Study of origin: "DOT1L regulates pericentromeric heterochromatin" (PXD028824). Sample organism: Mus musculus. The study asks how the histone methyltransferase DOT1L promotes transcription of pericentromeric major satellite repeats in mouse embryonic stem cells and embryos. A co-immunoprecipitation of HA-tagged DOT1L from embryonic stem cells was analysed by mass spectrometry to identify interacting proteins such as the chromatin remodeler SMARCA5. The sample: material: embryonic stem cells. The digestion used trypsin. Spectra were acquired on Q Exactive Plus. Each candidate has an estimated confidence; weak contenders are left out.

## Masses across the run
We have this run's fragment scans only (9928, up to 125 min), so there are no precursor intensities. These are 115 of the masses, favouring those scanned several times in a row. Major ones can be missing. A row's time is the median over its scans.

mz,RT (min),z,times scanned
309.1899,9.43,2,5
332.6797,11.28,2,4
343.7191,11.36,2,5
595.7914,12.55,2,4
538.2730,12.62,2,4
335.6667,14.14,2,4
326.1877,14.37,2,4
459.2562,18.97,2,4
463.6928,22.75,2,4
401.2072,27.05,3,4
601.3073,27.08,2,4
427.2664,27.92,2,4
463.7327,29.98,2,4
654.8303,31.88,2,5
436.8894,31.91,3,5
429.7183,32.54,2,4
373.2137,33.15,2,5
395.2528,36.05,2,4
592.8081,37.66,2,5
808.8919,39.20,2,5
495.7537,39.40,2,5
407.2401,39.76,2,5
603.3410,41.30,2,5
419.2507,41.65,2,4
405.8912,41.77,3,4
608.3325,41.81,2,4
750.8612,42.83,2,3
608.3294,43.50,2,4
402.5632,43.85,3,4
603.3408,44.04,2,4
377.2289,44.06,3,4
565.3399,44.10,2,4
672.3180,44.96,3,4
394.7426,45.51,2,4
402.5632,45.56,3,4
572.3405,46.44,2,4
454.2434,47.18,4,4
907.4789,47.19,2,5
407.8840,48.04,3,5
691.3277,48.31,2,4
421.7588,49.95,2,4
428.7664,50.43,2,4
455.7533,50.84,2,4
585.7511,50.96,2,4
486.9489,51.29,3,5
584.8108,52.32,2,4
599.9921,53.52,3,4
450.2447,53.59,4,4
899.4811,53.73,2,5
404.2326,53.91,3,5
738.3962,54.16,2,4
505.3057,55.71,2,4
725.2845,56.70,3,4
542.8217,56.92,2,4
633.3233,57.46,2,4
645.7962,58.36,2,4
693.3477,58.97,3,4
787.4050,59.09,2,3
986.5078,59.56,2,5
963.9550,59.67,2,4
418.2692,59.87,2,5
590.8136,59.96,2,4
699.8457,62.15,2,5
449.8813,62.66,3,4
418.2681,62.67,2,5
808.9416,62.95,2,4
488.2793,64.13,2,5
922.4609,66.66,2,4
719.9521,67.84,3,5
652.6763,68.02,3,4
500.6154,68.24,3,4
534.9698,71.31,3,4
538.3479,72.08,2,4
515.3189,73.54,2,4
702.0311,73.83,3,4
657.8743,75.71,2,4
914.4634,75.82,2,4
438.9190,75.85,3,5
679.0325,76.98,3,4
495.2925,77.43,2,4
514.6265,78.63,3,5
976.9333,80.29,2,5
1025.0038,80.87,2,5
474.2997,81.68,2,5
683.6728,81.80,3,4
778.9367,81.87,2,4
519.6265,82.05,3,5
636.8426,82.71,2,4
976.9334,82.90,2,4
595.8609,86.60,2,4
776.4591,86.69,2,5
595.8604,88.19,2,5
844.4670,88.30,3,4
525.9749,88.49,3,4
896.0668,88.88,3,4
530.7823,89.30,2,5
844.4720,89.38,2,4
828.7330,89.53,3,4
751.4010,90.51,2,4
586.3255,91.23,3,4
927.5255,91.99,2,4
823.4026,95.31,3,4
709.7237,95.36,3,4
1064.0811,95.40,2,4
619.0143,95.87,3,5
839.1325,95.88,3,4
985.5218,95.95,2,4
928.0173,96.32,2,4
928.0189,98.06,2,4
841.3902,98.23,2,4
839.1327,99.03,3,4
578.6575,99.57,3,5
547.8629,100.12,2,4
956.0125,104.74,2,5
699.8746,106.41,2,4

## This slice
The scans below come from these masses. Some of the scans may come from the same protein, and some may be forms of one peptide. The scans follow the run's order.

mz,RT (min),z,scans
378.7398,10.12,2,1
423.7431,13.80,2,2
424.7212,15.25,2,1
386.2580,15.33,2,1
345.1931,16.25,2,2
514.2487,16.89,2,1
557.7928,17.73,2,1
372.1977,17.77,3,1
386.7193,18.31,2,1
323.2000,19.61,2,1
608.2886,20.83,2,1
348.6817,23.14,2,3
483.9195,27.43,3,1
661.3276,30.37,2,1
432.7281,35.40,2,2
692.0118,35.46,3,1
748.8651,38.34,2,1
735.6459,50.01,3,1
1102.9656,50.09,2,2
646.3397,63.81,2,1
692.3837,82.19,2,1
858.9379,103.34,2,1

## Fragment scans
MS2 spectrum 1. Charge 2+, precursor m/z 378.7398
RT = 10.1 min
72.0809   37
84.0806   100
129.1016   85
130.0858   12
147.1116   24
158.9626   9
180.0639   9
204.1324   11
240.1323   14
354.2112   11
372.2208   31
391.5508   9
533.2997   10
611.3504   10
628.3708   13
Proposed peptide: KQKPAGK
Match confidence: 0.98
Alternative assignments: none in contention
Peak labels: imm(K-NH3) at 84.08; y1-H2O+ at 129.10; y1-NH3+ at 130.09; y1+ at 147.11; y2+ at 204.13; b2-NH3+ at 240.13; y4-H2O+ at 354.21; y4+ at 372.22; y6-NH3+ at 611.35; y6+ at 628.37

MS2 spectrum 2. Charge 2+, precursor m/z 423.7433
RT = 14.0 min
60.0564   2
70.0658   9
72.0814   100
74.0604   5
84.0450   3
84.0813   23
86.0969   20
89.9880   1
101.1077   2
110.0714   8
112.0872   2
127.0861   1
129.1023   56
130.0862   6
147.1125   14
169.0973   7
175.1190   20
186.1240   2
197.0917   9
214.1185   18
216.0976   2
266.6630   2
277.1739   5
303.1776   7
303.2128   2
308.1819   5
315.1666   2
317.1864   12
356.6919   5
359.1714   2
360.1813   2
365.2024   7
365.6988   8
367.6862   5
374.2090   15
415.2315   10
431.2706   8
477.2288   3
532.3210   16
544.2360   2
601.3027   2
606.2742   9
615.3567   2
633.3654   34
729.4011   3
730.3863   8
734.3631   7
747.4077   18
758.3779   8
Proposed peptide: VNTTQKR
Match confidence: 0.99
Alternative assignments: none in contention
Peak labels: imm(V) at 72.08; imm(T) at 74.06; imm(Q-NH3) at 84.05; imm(K-NH3) at 84.08; imm(K) at 101.11; imm(R-NH3) at 112.09; y1+ at 175.12; a2+ at 186.12; b2-NH3+ at 197.09; b2+ at 214.12; int. NT at 216.10; y4++ at 266.66; y2+ at 303.21; y5-H2O++ at 308.18; b3+ at 315.17; y5++ at 317.19; y6-H2O++ at 365.20; y6-NH3++ at 365.70; y6++ at 374.21; prec-NH3++ at 415.23; y3+ at 431.27; y4+ at 532.32; y5-H2O+ at 615.36; y5+ at 633.37; y6-H2O+ at 729.40; y6-NH3+ at 730.39; y6+ at 747.41

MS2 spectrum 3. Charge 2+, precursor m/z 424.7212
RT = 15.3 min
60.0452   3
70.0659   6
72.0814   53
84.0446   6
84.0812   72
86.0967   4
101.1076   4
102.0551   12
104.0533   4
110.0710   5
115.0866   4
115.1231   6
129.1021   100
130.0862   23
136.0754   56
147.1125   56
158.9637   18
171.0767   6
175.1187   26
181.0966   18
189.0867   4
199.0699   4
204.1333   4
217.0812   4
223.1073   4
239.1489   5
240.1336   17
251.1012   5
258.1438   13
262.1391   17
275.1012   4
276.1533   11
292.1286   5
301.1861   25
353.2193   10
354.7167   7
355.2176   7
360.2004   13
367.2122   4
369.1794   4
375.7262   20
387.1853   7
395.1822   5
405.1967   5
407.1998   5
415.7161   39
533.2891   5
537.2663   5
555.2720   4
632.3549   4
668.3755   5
Proposed peptide: ESVKEEK
Match confidence: 0.90
Alternative assignments: none in contention
Peak labels: imm(S) at 60.05; imm(V) at 72.08; imm(E-H2O) at 84.04; imm(K-NH3) at 84.08; imm(K) at 101.11; a1+ at 102.06; y1-H2O+ at 129.10; y1-NH3+ at 130.09; y1+ at 147.11; a2+ at 189.09; b2-H2O+ at 199.07; b2+ at 217.08; y2-H2O+ at 258.14; y2+ at 276.15; y6++ at 360.20; y3-H2O+ at 387.19; y3+ at 405.20; prec-H2O++ at 415.72; y4+ at 533.29; b5-H2O+ at 555.27; y5+ at 632.35

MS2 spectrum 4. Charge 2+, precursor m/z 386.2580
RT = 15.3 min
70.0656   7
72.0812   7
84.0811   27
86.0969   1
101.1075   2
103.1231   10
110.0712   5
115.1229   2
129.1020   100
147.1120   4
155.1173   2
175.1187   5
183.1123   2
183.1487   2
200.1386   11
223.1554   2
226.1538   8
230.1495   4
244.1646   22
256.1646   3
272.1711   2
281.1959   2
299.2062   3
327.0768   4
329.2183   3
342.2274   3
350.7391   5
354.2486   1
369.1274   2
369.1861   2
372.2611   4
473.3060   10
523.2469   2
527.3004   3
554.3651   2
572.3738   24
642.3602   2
Proposed peptide: AKVTKPK
Match confidence: 0.99
Alternative assignments: none in contention
Peak labels: imm(P) at 70.07; imm(V) at 72.08; imm(K-NH3) at 84.08; imm(K) at 101.11; y1-H2O+ at 129.10; y1+ at 147.11; b2-NH3+ at 183.11; b2+ at 200.14; y2-H2O+ at 226.15; y2+ at 244.16; b5-NH3++ at 256.16; b3-H2O+ at 281.20; b3+ at 299.21; int. KVT at 329.22; y6-NH3++ at 342.23; y6++ at 350.74; y3-H2O+ at 354.25; y3+ at 372.26; y4+ at 473.31; y5-H2O+ at 554.37; y5+ at 572.37

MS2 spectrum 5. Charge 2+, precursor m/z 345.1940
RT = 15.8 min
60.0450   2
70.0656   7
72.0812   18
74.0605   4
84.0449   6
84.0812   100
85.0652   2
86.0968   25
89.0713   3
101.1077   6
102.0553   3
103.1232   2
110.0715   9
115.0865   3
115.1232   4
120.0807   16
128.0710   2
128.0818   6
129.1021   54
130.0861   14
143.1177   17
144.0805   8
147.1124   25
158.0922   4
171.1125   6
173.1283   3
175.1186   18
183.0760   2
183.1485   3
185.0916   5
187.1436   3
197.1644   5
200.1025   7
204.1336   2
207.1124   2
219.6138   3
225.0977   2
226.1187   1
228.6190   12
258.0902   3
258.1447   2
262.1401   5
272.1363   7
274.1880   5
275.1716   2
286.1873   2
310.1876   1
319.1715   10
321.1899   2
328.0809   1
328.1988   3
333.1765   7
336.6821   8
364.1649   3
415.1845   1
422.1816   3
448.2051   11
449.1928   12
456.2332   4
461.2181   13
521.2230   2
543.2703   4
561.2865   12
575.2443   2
Proposed peptide: SLGVGEK
Match confidence: 0.45
Alternative assignments: none in contention
Peak labels: a1+ at 60.05; imm(V) at 72.08; imm(E-H2O) at 84.04; imm(K-NH3) at 84.08; imm(L/I) at 86.10; imm(K) at 101.11; imm(E) at 102.06; y1-H2O+ at 129.10; y1-NH3+ at 130.09; y1+ at 147.11; a2+ at 173.13; b3+ at 258.14; y3+ at 333.18; prec-NH3++ at 336.68; b6+ at 543.27

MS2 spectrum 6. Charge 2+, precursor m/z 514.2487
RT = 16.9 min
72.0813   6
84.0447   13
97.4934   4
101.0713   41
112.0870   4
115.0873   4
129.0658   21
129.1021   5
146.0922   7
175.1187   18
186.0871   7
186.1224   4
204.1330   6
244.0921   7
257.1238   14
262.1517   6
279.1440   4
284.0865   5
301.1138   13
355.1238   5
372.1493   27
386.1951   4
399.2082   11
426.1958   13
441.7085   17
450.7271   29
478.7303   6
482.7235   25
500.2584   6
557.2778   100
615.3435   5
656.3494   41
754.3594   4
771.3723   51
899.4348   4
Proposed peptide: AGQDVGTHSR
Match confidence: 0.99
Alternative assignments: none in contention
Peak labels: imm(V) at 72.08; imm(Q-NH3) at 84.04; a2+ at 101.07; imm(R-NH3) at 112.09; b2+ at 129.07; y1+ at 175.12; int. GQ at 186.09; int. QD at 244.09; b3+ at 257.12; y2+ at 262.15; y5++ at 279.14; int. GQD at 301.11; b4-NH3+ at 355.12; b4+ at 372.15; y7++ at 386.20; y3+ at 399.21; y8-NH3++ at 441.71; y9++ at 478.73; y4+ at 500.26; y5+ at 557.28; y6+ at 656.35; y7-NH3+ at 754.36; y7+ at 771.37; y8+ at 899.43

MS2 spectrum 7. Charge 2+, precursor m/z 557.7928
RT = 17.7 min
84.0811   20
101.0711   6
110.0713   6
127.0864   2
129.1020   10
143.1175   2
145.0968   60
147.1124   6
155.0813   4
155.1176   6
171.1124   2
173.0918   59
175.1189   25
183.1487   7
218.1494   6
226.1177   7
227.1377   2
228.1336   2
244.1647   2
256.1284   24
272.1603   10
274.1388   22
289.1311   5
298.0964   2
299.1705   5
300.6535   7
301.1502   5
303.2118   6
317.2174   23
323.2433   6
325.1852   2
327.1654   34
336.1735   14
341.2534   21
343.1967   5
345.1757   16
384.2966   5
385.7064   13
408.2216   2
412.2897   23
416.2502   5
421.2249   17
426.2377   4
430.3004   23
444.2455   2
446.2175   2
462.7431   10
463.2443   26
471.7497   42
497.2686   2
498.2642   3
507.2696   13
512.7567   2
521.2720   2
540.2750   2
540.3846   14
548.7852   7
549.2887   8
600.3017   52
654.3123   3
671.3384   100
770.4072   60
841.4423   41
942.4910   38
Proposed peptide: TATAVAHC[+57.0215]KR
Match confidence: 0.99
Alternative assignments: none in contention
Peak labels: imm(K-NH3) at 84.08; imm(H) at 110.07; int. AV-CO at 143.12; a2+ at 145.10; b2-H2O+ at 155.08; int. AV at 171.11; b2+ at 173.09; y1+ at 175.12; b3-H2O+ at 256.13; int. TAV at 272.16; b3+ at 274.14; int. C[+57.0215]K at 289.13; int. HC[+57.0215] at 298.10; y2+ at 303.21; b4-H2O+ at 327.17; y5++ at 336.17; int. ATAV at 343.20; b4+ at 345.18; y6++ at 385.71; a5+ at 416.25; y7++ at 421.22; b5-H2O+ at 426.24; b5+ at 444.25; y3-NH3+ at 446.22; y8-H2O++ at 462.74; y3+ at 463.24; y8++ at 471.75; b6-H2O+ at 497.27; y9-H2O++ at 498.26; y9++ at 507.27; prec-H2O++ at 548.79; prec-H2O++ iso1 at 549.29; y4+ at 600.30; y5-NH3+ at 654.31; y5+ at 671.34; y6+ at 770.41; y7+ at 841.44; y8+ at 942.49

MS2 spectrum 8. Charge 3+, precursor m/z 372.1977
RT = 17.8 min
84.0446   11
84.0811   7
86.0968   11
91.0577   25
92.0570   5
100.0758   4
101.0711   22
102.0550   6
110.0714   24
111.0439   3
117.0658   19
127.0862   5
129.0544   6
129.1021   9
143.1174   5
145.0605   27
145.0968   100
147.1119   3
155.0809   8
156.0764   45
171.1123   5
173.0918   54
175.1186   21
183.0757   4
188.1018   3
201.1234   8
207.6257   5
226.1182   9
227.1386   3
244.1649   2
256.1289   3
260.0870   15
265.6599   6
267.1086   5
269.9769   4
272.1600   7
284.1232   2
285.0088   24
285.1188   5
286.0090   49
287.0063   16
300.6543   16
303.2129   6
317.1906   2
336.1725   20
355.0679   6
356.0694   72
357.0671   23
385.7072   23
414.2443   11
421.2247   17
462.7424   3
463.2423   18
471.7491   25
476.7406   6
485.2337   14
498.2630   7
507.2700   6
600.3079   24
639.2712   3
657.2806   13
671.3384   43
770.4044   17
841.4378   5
Same neutral mass as scan 7, in a different charge state and at about the same time. Shared peaks include that scan's y5+, y5++, y6+, y6++, y7+, y7++, y8++ and y9++.
Proposed peptide: TATAVAHC[+57.0215]KR
Match confidence: 0.99
Alternative assignments: none in contention
Peak labels: imm(K-NH3) at 84.08; imm(H) at 110.07; int. AV-CO at 143.12; a2+ at 145.10; b2-H2O+ at 155.08; int. AV at 171.11; b2+ at 173.09; y1+ at 175.12; b3-H2O+ at 256.13; int. TAV at 272.16; y4++ at 300.65; y2+ at 303.21; y5++ at 336.17; y6++ at 385.71; y7++ at 421.22; y8-H2O++ at 462.74; y3+ at 463.24; y8++ at 471.75; y9-H2O++ at 498.26; y9++ at 507.27; y4+ at 600.31; y5+ at 671.34; y6+ at 770.40; y7+ at 841.44

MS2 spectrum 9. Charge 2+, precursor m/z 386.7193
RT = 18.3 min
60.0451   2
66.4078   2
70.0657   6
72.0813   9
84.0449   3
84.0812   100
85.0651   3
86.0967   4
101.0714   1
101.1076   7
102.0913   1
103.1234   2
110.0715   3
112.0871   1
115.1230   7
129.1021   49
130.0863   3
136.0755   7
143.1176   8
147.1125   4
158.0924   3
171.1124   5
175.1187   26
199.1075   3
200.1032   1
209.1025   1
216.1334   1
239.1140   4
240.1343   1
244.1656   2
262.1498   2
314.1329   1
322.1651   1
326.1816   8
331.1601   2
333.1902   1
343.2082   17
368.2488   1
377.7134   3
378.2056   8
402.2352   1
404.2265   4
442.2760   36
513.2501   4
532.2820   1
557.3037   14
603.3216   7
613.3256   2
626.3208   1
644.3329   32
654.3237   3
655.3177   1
Proposed peptide: KSDVPAR
Match confidence: 0.98
Alternative assignments: none in contention
Peak labels: imm(S) at 60.05; imm(P) at 70.07; imm(V) at 72.08; imm(K-NH3) at 84.08; a1+ at 101.11; imm(R-NH3) at 112.09; y1-NH3+ at 158.09; y1+ at 175.12; b2-NH3+ at 199.11; b2+ at 216.13; b3-NH3+ at 314.13; y3-NH3+ at 326.18; b3+ at 331.16; y3+ at 343.21; prec-H2O++ at 377.71; prec-NH3++ at 378.21; y4+ at 442.28; y5+ at 557.30; y6-H2O+ at 626.32; y6+ at 644.33

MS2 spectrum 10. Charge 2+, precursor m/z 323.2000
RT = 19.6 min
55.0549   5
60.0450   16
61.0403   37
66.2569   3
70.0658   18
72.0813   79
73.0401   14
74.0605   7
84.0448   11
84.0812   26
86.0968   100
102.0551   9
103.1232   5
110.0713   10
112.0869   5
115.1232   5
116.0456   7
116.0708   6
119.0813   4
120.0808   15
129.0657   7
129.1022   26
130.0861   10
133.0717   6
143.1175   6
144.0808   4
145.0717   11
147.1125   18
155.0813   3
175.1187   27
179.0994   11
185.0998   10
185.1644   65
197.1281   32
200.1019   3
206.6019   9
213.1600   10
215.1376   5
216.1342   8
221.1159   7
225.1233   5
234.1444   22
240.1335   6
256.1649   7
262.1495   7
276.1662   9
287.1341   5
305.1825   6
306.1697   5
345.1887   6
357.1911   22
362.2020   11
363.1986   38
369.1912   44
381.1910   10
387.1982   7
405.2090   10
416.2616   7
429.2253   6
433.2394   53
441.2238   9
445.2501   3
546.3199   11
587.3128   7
Proposed peptide: VIAGASK
Match confidence: 0.99
Alternative assignments: none in contention
Peak labels: imm(S) at 60.05; imm(V) at 72.08; imm(K-NH3) at 84.08; imm(L/I) at 86.10; int. AG at 129.07; y1-H2O+ at 129.10; y1-NH3+ at 130.09; y1+ at 147.11; a2+ at 185.16; int. AGA at 200.10; b2+ at 213.16; y2-H2O+ at 216.13; y2+ at 234.14; int. AGAS at 287.13; y3+ at 305.18; y4+ at 362.20; y5+ at 433.24; y6+ at 546.32

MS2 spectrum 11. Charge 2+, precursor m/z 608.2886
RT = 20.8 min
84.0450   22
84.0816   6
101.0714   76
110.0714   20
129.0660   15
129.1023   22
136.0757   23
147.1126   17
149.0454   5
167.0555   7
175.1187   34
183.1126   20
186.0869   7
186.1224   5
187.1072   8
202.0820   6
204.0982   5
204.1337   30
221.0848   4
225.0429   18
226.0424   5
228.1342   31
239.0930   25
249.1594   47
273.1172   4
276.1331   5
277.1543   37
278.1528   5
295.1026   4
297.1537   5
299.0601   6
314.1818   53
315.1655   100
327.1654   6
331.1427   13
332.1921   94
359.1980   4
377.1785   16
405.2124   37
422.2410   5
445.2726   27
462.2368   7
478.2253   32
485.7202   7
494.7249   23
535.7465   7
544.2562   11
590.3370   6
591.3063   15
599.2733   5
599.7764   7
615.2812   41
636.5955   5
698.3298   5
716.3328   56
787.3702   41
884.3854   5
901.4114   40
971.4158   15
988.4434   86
Proposed peptide: GAVSNATHTSDR
Match confidence: 0.99
Alternative assignments: none in contention
Peak labels: a2+ at 101.07; imm(H) at 110.07; b2+ at 129.07; y1+ at 175.12; int. NA at 186.09; int. VS at 187.11; int. SN at 202.08; b3+ at 228.13; y2-NH3+ at 273.12; b4-H2O+ at 297.15; b4+ at 315.17; y3+ at 377.18; y4+ at 478.23; y9-H2O++ at 485.72; y9++ at 494.72; y10-NH3++ at 535.75; y10++ at 544.26; prec-NH3++ at 599.78; y5+ at 615.28; y6+ at 716.33; y7+ at 787.37; y8-NH3+ at 884.39; y8+ at 901.41; y9-NH3+ at 971.42; y9+ at 988.44

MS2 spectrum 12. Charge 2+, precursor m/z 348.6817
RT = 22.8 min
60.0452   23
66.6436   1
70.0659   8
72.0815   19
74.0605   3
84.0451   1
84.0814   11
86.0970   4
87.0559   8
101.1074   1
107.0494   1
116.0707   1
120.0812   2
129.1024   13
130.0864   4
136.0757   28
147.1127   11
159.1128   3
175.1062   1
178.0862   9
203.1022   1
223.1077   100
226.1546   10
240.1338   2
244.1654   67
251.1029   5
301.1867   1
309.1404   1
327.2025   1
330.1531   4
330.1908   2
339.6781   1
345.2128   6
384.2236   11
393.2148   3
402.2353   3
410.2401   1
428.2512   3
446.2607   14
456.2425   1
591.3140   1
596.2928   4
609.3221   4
Proposed peptide: no peptide assigned

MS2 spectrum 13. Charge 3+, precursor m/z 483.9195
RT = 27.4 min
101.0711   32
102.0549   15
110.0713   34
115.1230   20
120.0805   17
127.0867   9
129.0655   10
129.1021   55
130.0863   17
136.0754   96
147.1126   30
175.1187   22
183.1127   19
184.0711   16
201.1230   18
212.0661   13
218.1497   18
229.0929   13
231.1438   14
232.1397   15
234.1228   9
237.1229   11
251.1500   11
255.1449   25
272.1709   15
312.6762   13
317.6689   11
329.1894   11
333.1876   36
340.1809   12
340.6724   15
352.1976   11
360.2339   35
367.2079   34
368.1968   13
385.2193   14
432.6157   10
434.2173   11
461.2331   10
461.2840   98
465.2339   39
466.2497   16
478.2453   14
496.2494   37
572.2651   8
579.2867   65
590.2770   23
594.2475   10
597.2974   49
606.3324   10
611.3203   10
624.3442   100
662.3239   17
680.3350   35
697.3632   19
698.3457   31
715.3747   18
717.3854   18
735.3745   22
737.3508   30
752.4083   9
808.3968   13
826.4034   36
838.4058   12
Proposed peptide: EVRPDTQYTGRK
Match confidence: 0.99
Alternative assignments: none in contention
Peak labels: imm(Q) at 101.07; a1+ at 102.05; y1-H2O+ at 129.10; y1-NH3+ at 130.09; imm(Y) at 136.08; y1+ at 147.11; a2+ at 201.12; y4++ at 231.14; y5++ at 312.68; b6-H2O++ at 340.67; y3+ at 360.23; b3-H2O+ at 367.21; b3-NH3+ at 368.20; b3+ at 385.22; y4+ at 461.28; prec-NH3+++ at 478.25; b5-H2O+ at 579.29; b5+ at 597.30; y5-H2O+ at 606.33; y10++ at 611.32; y5+ at 624.34; b6-H2O+ at 680.34; b6+ at 698.35; y6-NH3+ at 735.37; y6+ at 752.41; b7-H2O+ at 808.40; b7+ at 826.40

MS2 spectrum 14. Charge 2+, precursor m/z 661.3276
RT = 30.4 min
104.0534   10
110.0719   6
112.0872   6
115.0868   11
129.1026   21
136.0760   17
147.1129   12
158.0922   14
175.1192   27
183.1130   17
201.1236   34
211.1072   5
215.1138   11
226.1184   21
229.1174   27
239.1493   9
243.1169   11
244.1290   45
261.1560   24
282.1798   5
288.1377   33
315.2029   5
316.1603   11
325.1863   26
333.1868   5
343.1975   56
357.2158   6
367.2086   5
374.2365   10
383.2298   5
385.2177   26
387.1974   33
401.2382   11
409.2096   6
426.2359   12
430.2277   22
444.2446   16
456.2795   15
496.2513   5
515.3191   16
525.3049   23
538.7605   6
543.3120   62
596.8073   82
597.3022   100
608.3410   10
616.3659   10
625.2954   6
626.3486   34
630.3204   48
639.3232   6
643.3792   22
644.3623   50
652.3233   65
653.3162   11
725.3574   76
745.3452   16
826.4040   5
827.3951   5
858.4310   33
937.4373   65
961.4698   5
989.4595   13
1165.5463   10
Compared with scan 13, this peptide measures about 128.10 Da lighter. Recurring here: that scan's b3+, b5+ and b7+. Shifted by that mass: scan 13's y4+ to 333.19 (y3+ here), y5+ to 496.25 (y4+ here).
Proposed peptide: EVRPDTQYTGR
Match confidence: 0.99
Alternative assignments: none in contention
Peak labels: imm(R-NH3) at 112.09; imm(Y) at 136.08; y1-NH3+ at 158.09; y1+ at 175.12; a2+ at 201.12; b2-H2O+ at 211.11; y2-NH3+ at 215.11; b2+ at 229.12; y3-NH3+ at 316.16; y3+ at 333.19; b3-H2O+ at 367.21; b3+ at 385.22; y4+ at 496.25; y9-NH3++ at 538.76; y10++ at 596.81; b5+ at 597.30; prec-H2O++ at 652.32; y6+ at 725.36; b7+ at 826.40; y8+ at 937.44; a8+ at 961.47; b8+ at 989.46

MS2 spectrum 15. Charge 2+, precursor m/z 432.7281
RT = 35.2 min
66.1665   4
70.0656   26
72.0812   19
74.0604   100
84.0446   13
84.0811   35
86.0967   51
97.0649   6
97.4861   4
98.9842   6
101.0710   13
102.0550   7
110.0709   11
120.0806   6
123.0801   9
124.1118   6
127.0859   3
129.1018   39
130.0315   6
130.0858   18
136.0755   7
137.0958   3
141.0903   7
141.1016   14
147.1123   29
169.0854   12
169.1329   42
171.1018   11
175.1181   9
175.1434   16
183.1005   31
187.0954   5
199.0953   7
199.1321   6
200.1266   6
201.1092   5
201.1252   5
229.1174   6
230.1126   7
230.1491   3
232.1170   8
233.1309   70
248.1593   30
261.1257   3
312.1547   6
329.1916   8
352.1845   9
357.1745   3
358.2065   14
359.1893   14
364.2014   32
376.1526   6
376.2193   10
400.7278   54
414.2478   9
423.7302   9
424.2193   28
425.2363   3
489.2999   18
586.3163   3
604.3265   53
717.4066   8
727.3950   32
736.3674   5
Proposed peptide: M[+15.9949]IDIQTK
Match confidence: 0.99
Alternative assignments: none in contention
Peak labels: imm(T) at 74.06; imm(Q-NH3) at 84.04; imm(K-NH3) at 84.08; imm(L/I) at 86.10; imm(Q) at 101.07; y1-H2O+ at 129.10; y1-NH3+ at 130.09; y1+ at 147.11; y2-H2O+ at 230.15; a2+ at 233.13; y2+ at 248.16; b2+ at 261.13; b3-CH4SO+ at 312.15; int. DIQ at 357.17; y3-H2O+ at 358.21; y3-NH3+ at 359.19; b3+ at 376.15; y3+ at 376.22; prec-CH4SO++ at 400.73; b4-CH4SO+ at 425.24; y4+ at 489.30; y5-H2O+ at 586.32; y5+ at 604.33; y6+ at 717.41

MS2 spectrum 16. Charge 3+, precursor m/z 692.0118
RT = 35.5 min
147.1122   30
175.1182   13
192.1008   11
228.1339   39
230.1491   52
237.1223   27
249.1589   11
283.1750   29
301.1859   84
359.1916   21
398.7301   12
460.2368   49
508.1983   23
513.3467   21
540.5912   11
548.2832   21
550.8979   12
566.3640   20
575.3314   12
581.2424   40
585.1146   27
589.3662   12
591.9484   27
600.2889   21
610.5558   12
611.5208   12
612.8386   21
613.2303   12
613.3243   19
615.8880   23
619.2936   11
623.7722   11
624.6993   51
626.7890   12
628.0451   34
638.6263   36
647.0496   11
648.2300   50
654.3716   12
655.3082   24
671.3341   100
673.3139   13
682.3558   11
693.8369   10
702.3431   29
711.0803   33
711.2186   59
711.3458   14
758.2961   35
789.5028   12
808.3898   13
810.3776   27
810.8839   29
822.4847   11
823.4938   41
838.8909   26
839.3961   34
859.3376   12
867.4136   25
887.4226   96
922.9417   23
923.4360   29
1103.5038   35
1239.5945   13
Proposed peptide: TKAPGPGPEGSSSLHPNPTDK
Match confidence: 0.99
Alternative assignments: none in contention
Peak labels: y1+ at 147.11; b5++ at 228.13; b2+ at 230.15; b3-H2O+ at 283.18; b3+ at 301.19; y4+ at 460.24; y18+++ at 591.95; y6+ at 671.33; b15-NH3++ at 693.84; b15++ at 702.34; y7+ at 808.39; y16++ at 810.38; y16++ iso1 at 810.88; y17++ at 838.89; y17++ iso1 at 839.40; y18++ at 887.42; y19++ at 922.94; y19++ iso1 at 923.44; y12+ at 1239.59

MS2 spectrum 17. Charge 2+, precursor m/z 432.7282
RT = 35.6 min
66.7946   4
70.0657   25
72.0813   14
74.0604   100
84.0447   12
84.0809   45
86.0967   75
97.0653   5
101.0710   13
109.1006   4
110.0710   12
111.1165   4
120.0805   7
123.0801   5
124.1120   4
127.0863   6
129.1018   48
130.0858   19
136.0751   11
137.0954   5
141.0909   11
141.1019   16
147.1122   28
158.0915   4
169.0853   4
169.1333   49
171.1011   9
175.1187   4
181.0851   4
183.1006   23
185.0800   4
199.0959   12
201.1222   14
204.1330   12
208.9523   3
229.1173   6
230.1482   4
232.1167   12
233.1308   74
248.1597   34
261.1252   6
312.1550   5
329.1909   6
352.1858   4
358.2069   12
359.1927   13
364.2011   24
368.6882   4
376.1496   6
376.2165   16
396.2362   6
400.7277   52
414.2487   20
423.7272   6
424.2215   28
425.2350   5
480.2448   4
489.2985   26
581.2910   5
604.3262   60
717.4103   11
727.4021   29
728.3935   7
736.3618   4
The same precursor as scan 15 and at about the same time. Recurring here: scan 15's b2+, b3+, y1+, y2+, y3+, y4+, y5+ and y6+.
Proposed peptide: M[+15.9949]IDIQTK
Match confidence: 0.99
Alternative assignments: none in contention
Peak labels: imm(T) at 74.06; imm(Q-NH3) at 84.04; imm(K-NH3) at 84.08; imm(L/I) at 86.10; imm(Q) at 101.07; y1-H2O+ at 129.10; y1-NH3+ at 130.09; y1+ at 147.11; y2-H2O+ at 230.15; a2+ at 233.13; y2+ at 248.16; b2+ at 261.13; b3-CH4SO+ at 312.16; y3-H2O+ at 358.21; y3-NH3+ at 359.19; b3+ at 376.15; y3+ at 376.22; prec-CH4SO++ at 400.73; b4-CH4SO+ at 425.24; y4+ at 489.30; y5+ at 604.33; y6+ at 717.41

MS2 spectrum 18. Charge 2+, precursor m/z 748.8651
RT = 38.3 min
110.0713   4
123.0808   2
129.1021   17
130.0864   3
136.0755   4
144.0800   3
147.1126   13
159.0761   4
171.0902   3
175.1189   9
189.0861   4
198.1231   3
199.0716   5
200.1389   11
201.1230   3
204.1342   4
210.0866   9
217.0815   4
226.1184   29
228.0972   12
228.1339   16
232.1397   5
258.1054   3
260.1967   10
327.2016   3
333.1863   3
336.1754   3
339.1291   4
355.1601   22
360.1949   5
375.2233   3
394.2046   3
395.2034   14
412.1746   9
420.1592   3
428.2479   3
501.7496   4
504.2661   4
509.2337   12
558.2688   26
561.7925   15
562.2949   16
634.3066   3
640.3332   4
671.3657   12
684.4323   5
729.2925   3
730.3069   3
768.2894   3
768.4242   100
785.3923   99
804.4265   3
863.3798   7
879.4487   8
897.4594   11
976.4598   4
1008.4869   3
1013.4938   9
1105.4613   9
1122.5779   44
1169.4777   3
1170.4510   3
Proposed peptide: GTSEPQEPPAQDLK
Match confidence: 0.99
Alternative assignments: none in contention
Peak labels: y1-H2O+ at 129.10; y1-NH3+ at 130.09; y1+ at 147.11; b2+ at 159.08; b3-H2O+ at 228.10; y2+ at 260.20; int. EPQ at 355.16; y3+ at 375.22; int. PPAQ at 394.20; y9-H2O++ at 504.27; int. PPAQD at 509.23; y10++ at 561.79; y10++ iso1 at 562.29; y6+ at 671.37; y7+ at 768.42; y8-H2O+ at 879.45; y8+ at 897.46; y10+ at 1122.58

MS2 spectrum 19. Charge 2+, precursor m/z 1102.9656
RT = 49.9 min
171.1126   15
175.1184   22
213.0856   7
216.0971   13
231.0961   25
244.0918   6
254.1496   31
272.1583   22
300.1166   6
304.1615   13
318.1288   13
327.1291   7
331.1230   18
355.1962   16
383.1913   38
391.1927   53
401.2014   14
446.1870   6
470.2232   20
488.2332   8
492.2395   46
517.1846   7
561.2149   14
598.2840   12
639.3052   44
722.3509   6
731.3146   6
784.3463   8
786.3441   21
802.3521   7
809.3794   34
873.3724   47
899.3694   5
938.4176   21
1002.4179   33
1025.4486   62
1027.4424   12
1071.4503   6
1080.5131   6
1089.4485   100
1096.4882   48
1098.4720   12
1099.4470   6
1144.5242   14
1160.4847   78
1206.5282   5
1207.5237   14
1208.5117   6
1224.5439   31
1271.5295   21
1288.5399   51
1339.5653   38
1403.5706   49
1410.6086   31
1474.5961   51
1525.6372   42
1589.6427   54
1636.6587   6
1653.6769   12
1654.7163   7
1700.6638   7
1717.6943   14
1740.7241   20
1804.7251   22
Proposed peptide: GLTESQDADQASESM[+15.9949]FTSER
Match confidence: 0.99
Alternative assignments: none in contention
Peak labels: b2+ at 171.11; y1+ at 175.12; int. TE-H2O at 213.09; int. SQ at 216.10; int. TE at 231.10; int. QD at 244.09; b3-H2O+ at 254.15; b3+ at 272.16; int. TES-H2O at 300.12; y2+ at 304.16; int. TES at 318.13; int. SQD at 331.12; b4-H2O+ at 383.19; y3+ at 391.19; b4+ at 401.20; int. TESQ at 446.19; b5-H2O+ at 470.22; b5+ at 488.23; y4+ at 492.24; b6-H2O+ at 598.28; y5+ at 639.31; b7+ at 731.31; b8-H2O+ at 784.35; y6+ at 786.34; b8+ at 802.35; y7-CH4SO+ at 809.38; y7+ at 873.37; b9-H2O+ at 899.37; y8-CH4SO+ at 938.42; y8+ at 1002.42; y9-CH4SO+ at 1025.45; b10-H2O+ at 1027.44; y9-H2O+ at 1071.45; y9+ at 1089.45; y10-CH4SO+ at 1096.49; b11-H2O+ at 1098.47; b11-NH3+ at 1099.45; y10+ at 1160.48; y11-CH4SO+ at 1224.54; y11-NH3+ at 1271.53; y11+ at 1288.54; y12-CH4SO+ at 1339.57; y12+ at 1403.57; y13-CH4SO+ at 1410.61; y13+ at 1474.60; y14-CH4SO+ at 1525.64; y14+ at 1589.64; y15-NH3+ at 1700.66; y15+ at 1717.69; y16-CH4SO+ at 1740.72; y16+ at 1804.73

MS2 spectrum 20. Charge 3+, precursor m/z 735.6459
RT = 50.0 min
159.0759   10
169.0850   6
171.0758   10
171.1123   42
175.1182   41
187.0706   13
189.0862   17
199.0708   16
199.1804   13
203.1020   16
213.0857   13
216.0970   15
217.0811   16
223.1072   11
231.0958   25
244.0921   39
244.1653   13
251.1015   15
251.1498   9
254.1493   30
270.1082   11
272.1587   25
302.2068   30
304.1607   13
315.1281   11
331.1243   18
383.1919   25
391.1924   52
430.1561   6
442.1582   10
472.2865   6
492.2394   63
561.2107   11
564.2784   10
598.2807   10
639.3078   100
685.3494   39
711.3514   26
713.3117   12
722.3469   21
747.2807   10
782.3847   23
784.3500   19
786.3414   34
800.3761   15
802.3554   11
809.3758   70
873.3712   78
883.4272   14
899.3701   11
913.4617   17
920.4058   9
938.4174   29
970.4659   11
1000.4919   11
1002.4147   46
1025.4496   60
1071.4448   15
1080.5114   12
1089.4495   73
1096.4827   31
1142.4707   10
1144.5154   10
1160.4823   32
Same neutral mass as scan 19, at another charge and at about the same time. Shared peaks include scan 19's y3+, y4+, y5+, y6+, y7+, y8+, y9+ and y10+.
Proposed peptide: GLTESQDADQASESM[+15.9949]FTSER
Match confidence: 0.99
Alternative assignments: none in contention
Peak labels: int. AS at 159.08; int. TS-H2O at 171.08; b2+ at 171.11; y1+ at 175.12; int. DA at 187.07; int. TS at 189.09; int. ES-H2O at 199.07; int. TE-CO at 203.10; int. TE-H2O at 213.09; int. SQ at 216.10; int. ES at 217.08; int. TE at 231.10; int. QD at 244.09; a3+ at 244.17; b3-H2O+ at 254.15; b3+ at 272.16; y2+ at 304.16; int. QDA at 315.13; int. SQD at 331.12; b4-H2O+ at 383.19; y3+ at 391.19; int. QDAD at 430.16; y4+ at 492.24; b6-H2O+ at 598.28; y5+ at 639.31; b7-H2O+ at 713.31; y6-CH4SO+ at 722.35; b8-H2O+ at 784.35; y6+ at 786.34; b8+ at 802.36; y7-CH4SO+ at 809.38; y7+ at 873.37; b9-H2O+ at 899.37; y8-CH4SO+ at 938.42; y8+ at 1002.41; y9-CH4SO+ at 1025.45; y9-H2O+ at 1071.44; y9+ at 1089.45; y10-CH4SO+ at 1096.48; y10-H2O+ at 1142.47; y10+ at 1160.48

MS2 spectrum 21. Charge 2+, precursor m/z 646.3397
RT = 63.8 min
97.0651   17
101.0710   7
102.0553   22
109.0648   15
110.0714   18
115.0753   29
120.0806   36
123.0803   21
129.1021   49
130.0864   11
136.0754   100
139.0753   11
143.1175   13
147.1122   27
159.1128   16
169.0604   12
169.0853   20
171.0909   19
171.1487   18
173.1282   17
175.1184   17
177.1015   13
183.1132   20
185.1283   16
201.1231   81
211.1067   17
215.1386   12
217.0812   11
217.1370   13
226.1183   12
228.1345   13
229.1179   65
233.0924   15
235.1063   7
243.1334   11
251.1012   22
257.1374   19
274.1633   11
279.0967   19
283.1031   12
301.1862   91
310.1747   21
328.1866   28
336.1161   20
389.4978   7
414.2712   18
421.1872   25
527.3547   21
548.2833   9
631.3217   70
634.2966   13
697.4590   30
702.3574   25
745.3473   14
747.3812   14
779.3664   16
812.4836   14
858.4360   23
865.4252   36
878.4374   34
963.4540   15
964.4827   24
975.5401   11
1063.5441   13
Proposed peptide: EVVVYAPLC[+57.0215]NK
Match confidence: 0.99
Alternative assignments: none in contention
Peak labels: a1+ at 102.06; y1-H2O+ at 129.10; y1-NH3+ at 130.09; imm(Y) at 136.08; y1+ at 147.11; a2+ at 201.12; b2-H2O+ at 211.11; b2+ at 229.12; b3-H2O+ at 310.17; b3+ at 328.19; y3+ at 421.19; y5+ at 631.32; y6+ at 702.36; y7+ at 865.43; y8+ at 964.48; y9+ at 1063.54

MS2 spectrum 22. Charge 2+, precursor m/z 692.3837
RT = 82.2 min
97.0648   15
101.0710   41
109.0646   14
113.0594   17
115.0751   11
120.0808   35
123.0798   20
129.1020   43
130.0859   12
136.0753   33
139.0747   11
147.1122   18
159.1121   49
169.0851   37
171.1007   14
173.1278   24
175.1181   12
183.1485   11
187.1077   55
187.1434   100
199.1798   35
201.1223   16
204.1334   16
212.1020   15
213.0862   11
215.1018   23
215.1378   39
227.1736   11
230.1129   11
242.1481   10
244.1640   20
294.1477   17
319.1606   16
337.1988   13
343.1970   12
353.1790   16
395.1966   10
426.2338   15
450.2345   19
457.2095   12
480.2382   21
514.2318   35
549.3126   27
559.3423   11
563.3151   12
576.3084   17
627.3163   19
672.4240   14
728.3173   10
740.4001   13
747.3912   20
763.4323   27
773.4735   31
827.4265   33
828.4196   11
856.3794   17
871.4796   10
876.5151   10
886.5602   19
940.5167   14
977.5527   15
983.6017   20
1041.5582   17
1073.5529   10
Proposed peptide: TLQTISLLGYM[+15.9949]K
Match confidence: 0.99
Alternative assignments: none in contention
Peak labels: imm(Q) at 101.07; y1-H2O+ at 129.10; y1-NH3+ at 130.09; imm(Y) at 136.08; y1+ at 147.11; a2+ at 187.14; b2+ at 215.14; y2+ at 294.15; b3+ at 343.20; b4-H2O+ at 426.23; y4-CH4SO+ at 450.23; y3+ at 457.21; y4+ at 514.23; y5-CH4SO+ at 563.32; y10-H2O++ at 576.31; y5+ at 627.32; y6+ at 740.40; y7-CH4SO+ at 763.43; y7+ at 827.43; y8-CH4SO+ at 876.52; y8+ at 940.52; y9+ at 1041.56

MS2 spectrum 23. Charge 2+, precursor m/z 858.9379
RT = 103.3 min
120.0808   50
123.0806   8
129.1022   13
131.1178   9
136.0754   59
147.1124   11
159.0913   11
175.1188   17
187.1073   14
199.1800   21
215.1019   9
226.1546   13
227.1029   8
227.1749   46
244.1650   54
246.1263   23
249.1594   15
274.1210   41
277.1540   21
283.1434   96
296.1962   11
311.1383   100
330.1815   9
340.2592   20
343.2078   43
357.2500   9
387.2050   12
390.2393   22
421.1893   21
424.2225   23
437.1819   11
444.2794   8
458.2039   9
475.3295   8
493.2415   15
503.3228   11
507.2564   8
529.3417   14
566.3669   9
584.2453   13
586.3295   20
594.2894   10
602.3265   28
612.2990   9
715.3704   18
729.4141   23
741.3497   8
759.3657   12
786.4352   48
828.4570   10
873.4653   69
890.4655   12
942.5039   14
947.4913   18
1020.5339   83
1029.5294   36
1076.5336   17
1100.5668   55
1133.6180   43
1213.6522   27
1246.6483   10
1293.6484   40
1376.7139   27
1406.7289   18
Proposed peptide: FYLC[+57.0215]LFSGPSTSLPK
Match confidence: 0.99
Alternative assignments: none in contention
Peak labels: imm(F) at 120.08; y1-H2O+ at 129.10; imm(Y) at 136.08; y1+ at 147.11; y2-H2O+ at 226.15; y2+ at 244.17; int. LC[+57.0215]-CO at 246.13; int. YL-CO at 249.16; int. LC[+57.0215] at 274.12; int. YL at 277.15; a2+ at 283.14; b2+ at 311.14; y3+ at 357.25; int. LC[+57.0215]L at 387.21; int. C[+57.0215]LF at 421.19; b3+ at 424.22; int. YLC[+57.0215] at 437.18; y4+ at 444.28; y7+ at 729.41; y8+ at 786.44; y9+ at 873.47; y10+ at 1020.53; y11+ at 1133.62; y12+ at 1293.65; y13+ at 1406.73
Likely also present: LLIYLASNLESGVPAR [z=2] - y1+ at 175.12; b2+ at 227.17; b3+ at 340.26; y3+ at 343.21; b4+ at 503.32; y6+ at 586.33; y7+ at 715.37; y8+ at 828.46; y9+ at 942.50; y10+ at 1029.53; y11+ at 1100.57; y12+ at 1213.65; y13+ at 1376.71

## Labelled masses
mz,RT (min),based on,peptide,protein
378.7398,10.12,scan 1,KQKPAGK,Rpl4
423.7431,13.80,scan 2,VNTTQKR,Rpl4
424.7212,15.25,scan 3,ESVKEEK,-
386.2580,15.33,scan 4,AKVTKPK,H1-2 (or a close relative)
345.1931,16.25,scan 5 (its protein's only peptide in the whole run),SLGVGEK (only a guess),"Tnks1bp1, if the peptide is right (rests on one peptide)"
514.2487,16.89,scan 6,AGQDVGTHSR,Gpatch1
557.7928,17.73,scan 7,TATAVAHC[+57.0215]KR,Rps16
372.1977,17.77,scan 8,TATAVAHC[+57.0215]KR,Rps16
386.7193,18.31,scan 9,KSDVPAR,Bud23
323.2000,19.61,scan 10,VIAGASK,Thrap3
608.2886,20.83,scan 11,GAVSNATHTSDR,Bcar1
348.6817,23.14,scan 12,unassigned,-
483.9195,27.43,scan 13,EVRPDTQYTGRK,Bud23
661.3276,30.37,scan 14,EVRPDTQYTGR,Bud23
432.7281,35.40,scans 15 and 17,M[+15.9949]IDIQTK,Bud23
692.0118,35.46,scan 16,TKAPGPGPEGSSSLHPNPTDK,Bcar1
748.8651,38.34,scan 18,GTSEPQEPPAQDLK,Bcar1
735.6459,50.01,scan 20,GLTESQDADQASESM[+15.9949]FTSER,Bud23
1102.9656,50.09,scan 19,GLTESQDADQASESM[+15.9949]FTSER,Bud23
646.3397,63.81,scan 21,EVVVYAPLC[+57.0215]NK,Hells
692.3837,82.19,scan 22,TLQTISLLGYM[+15.9949]K,Smarca5
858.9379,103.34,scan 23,FYLC[+57.0215]LFSGPSTSLPK,Bud23

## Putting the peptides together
- Scans 1 and 2: 2 peptides of Large ribosomal subunit protein uL4 (Rpl4, Q9D8E6). These scans cover residues 115-121 and 392-398 of its 419 residues.
- Scans 9, 13, 14, 15, 17, 19, 20 and 23: 6 peptides of 18S rRNA (guanine-N(7))-methyltransferase (Bud23, Q9CY21). These scans cover residues 32-38, 134-140, 200-234 and 265-276 of its 281 residues.
- Scans 11, 16 and 18: 3 peptides of Breast cancer anti-estrogen resistance protein 1 (Bcar1, Q61140). These scans cover residues 496-509, 528-539 and 612-632 of its 874 residues.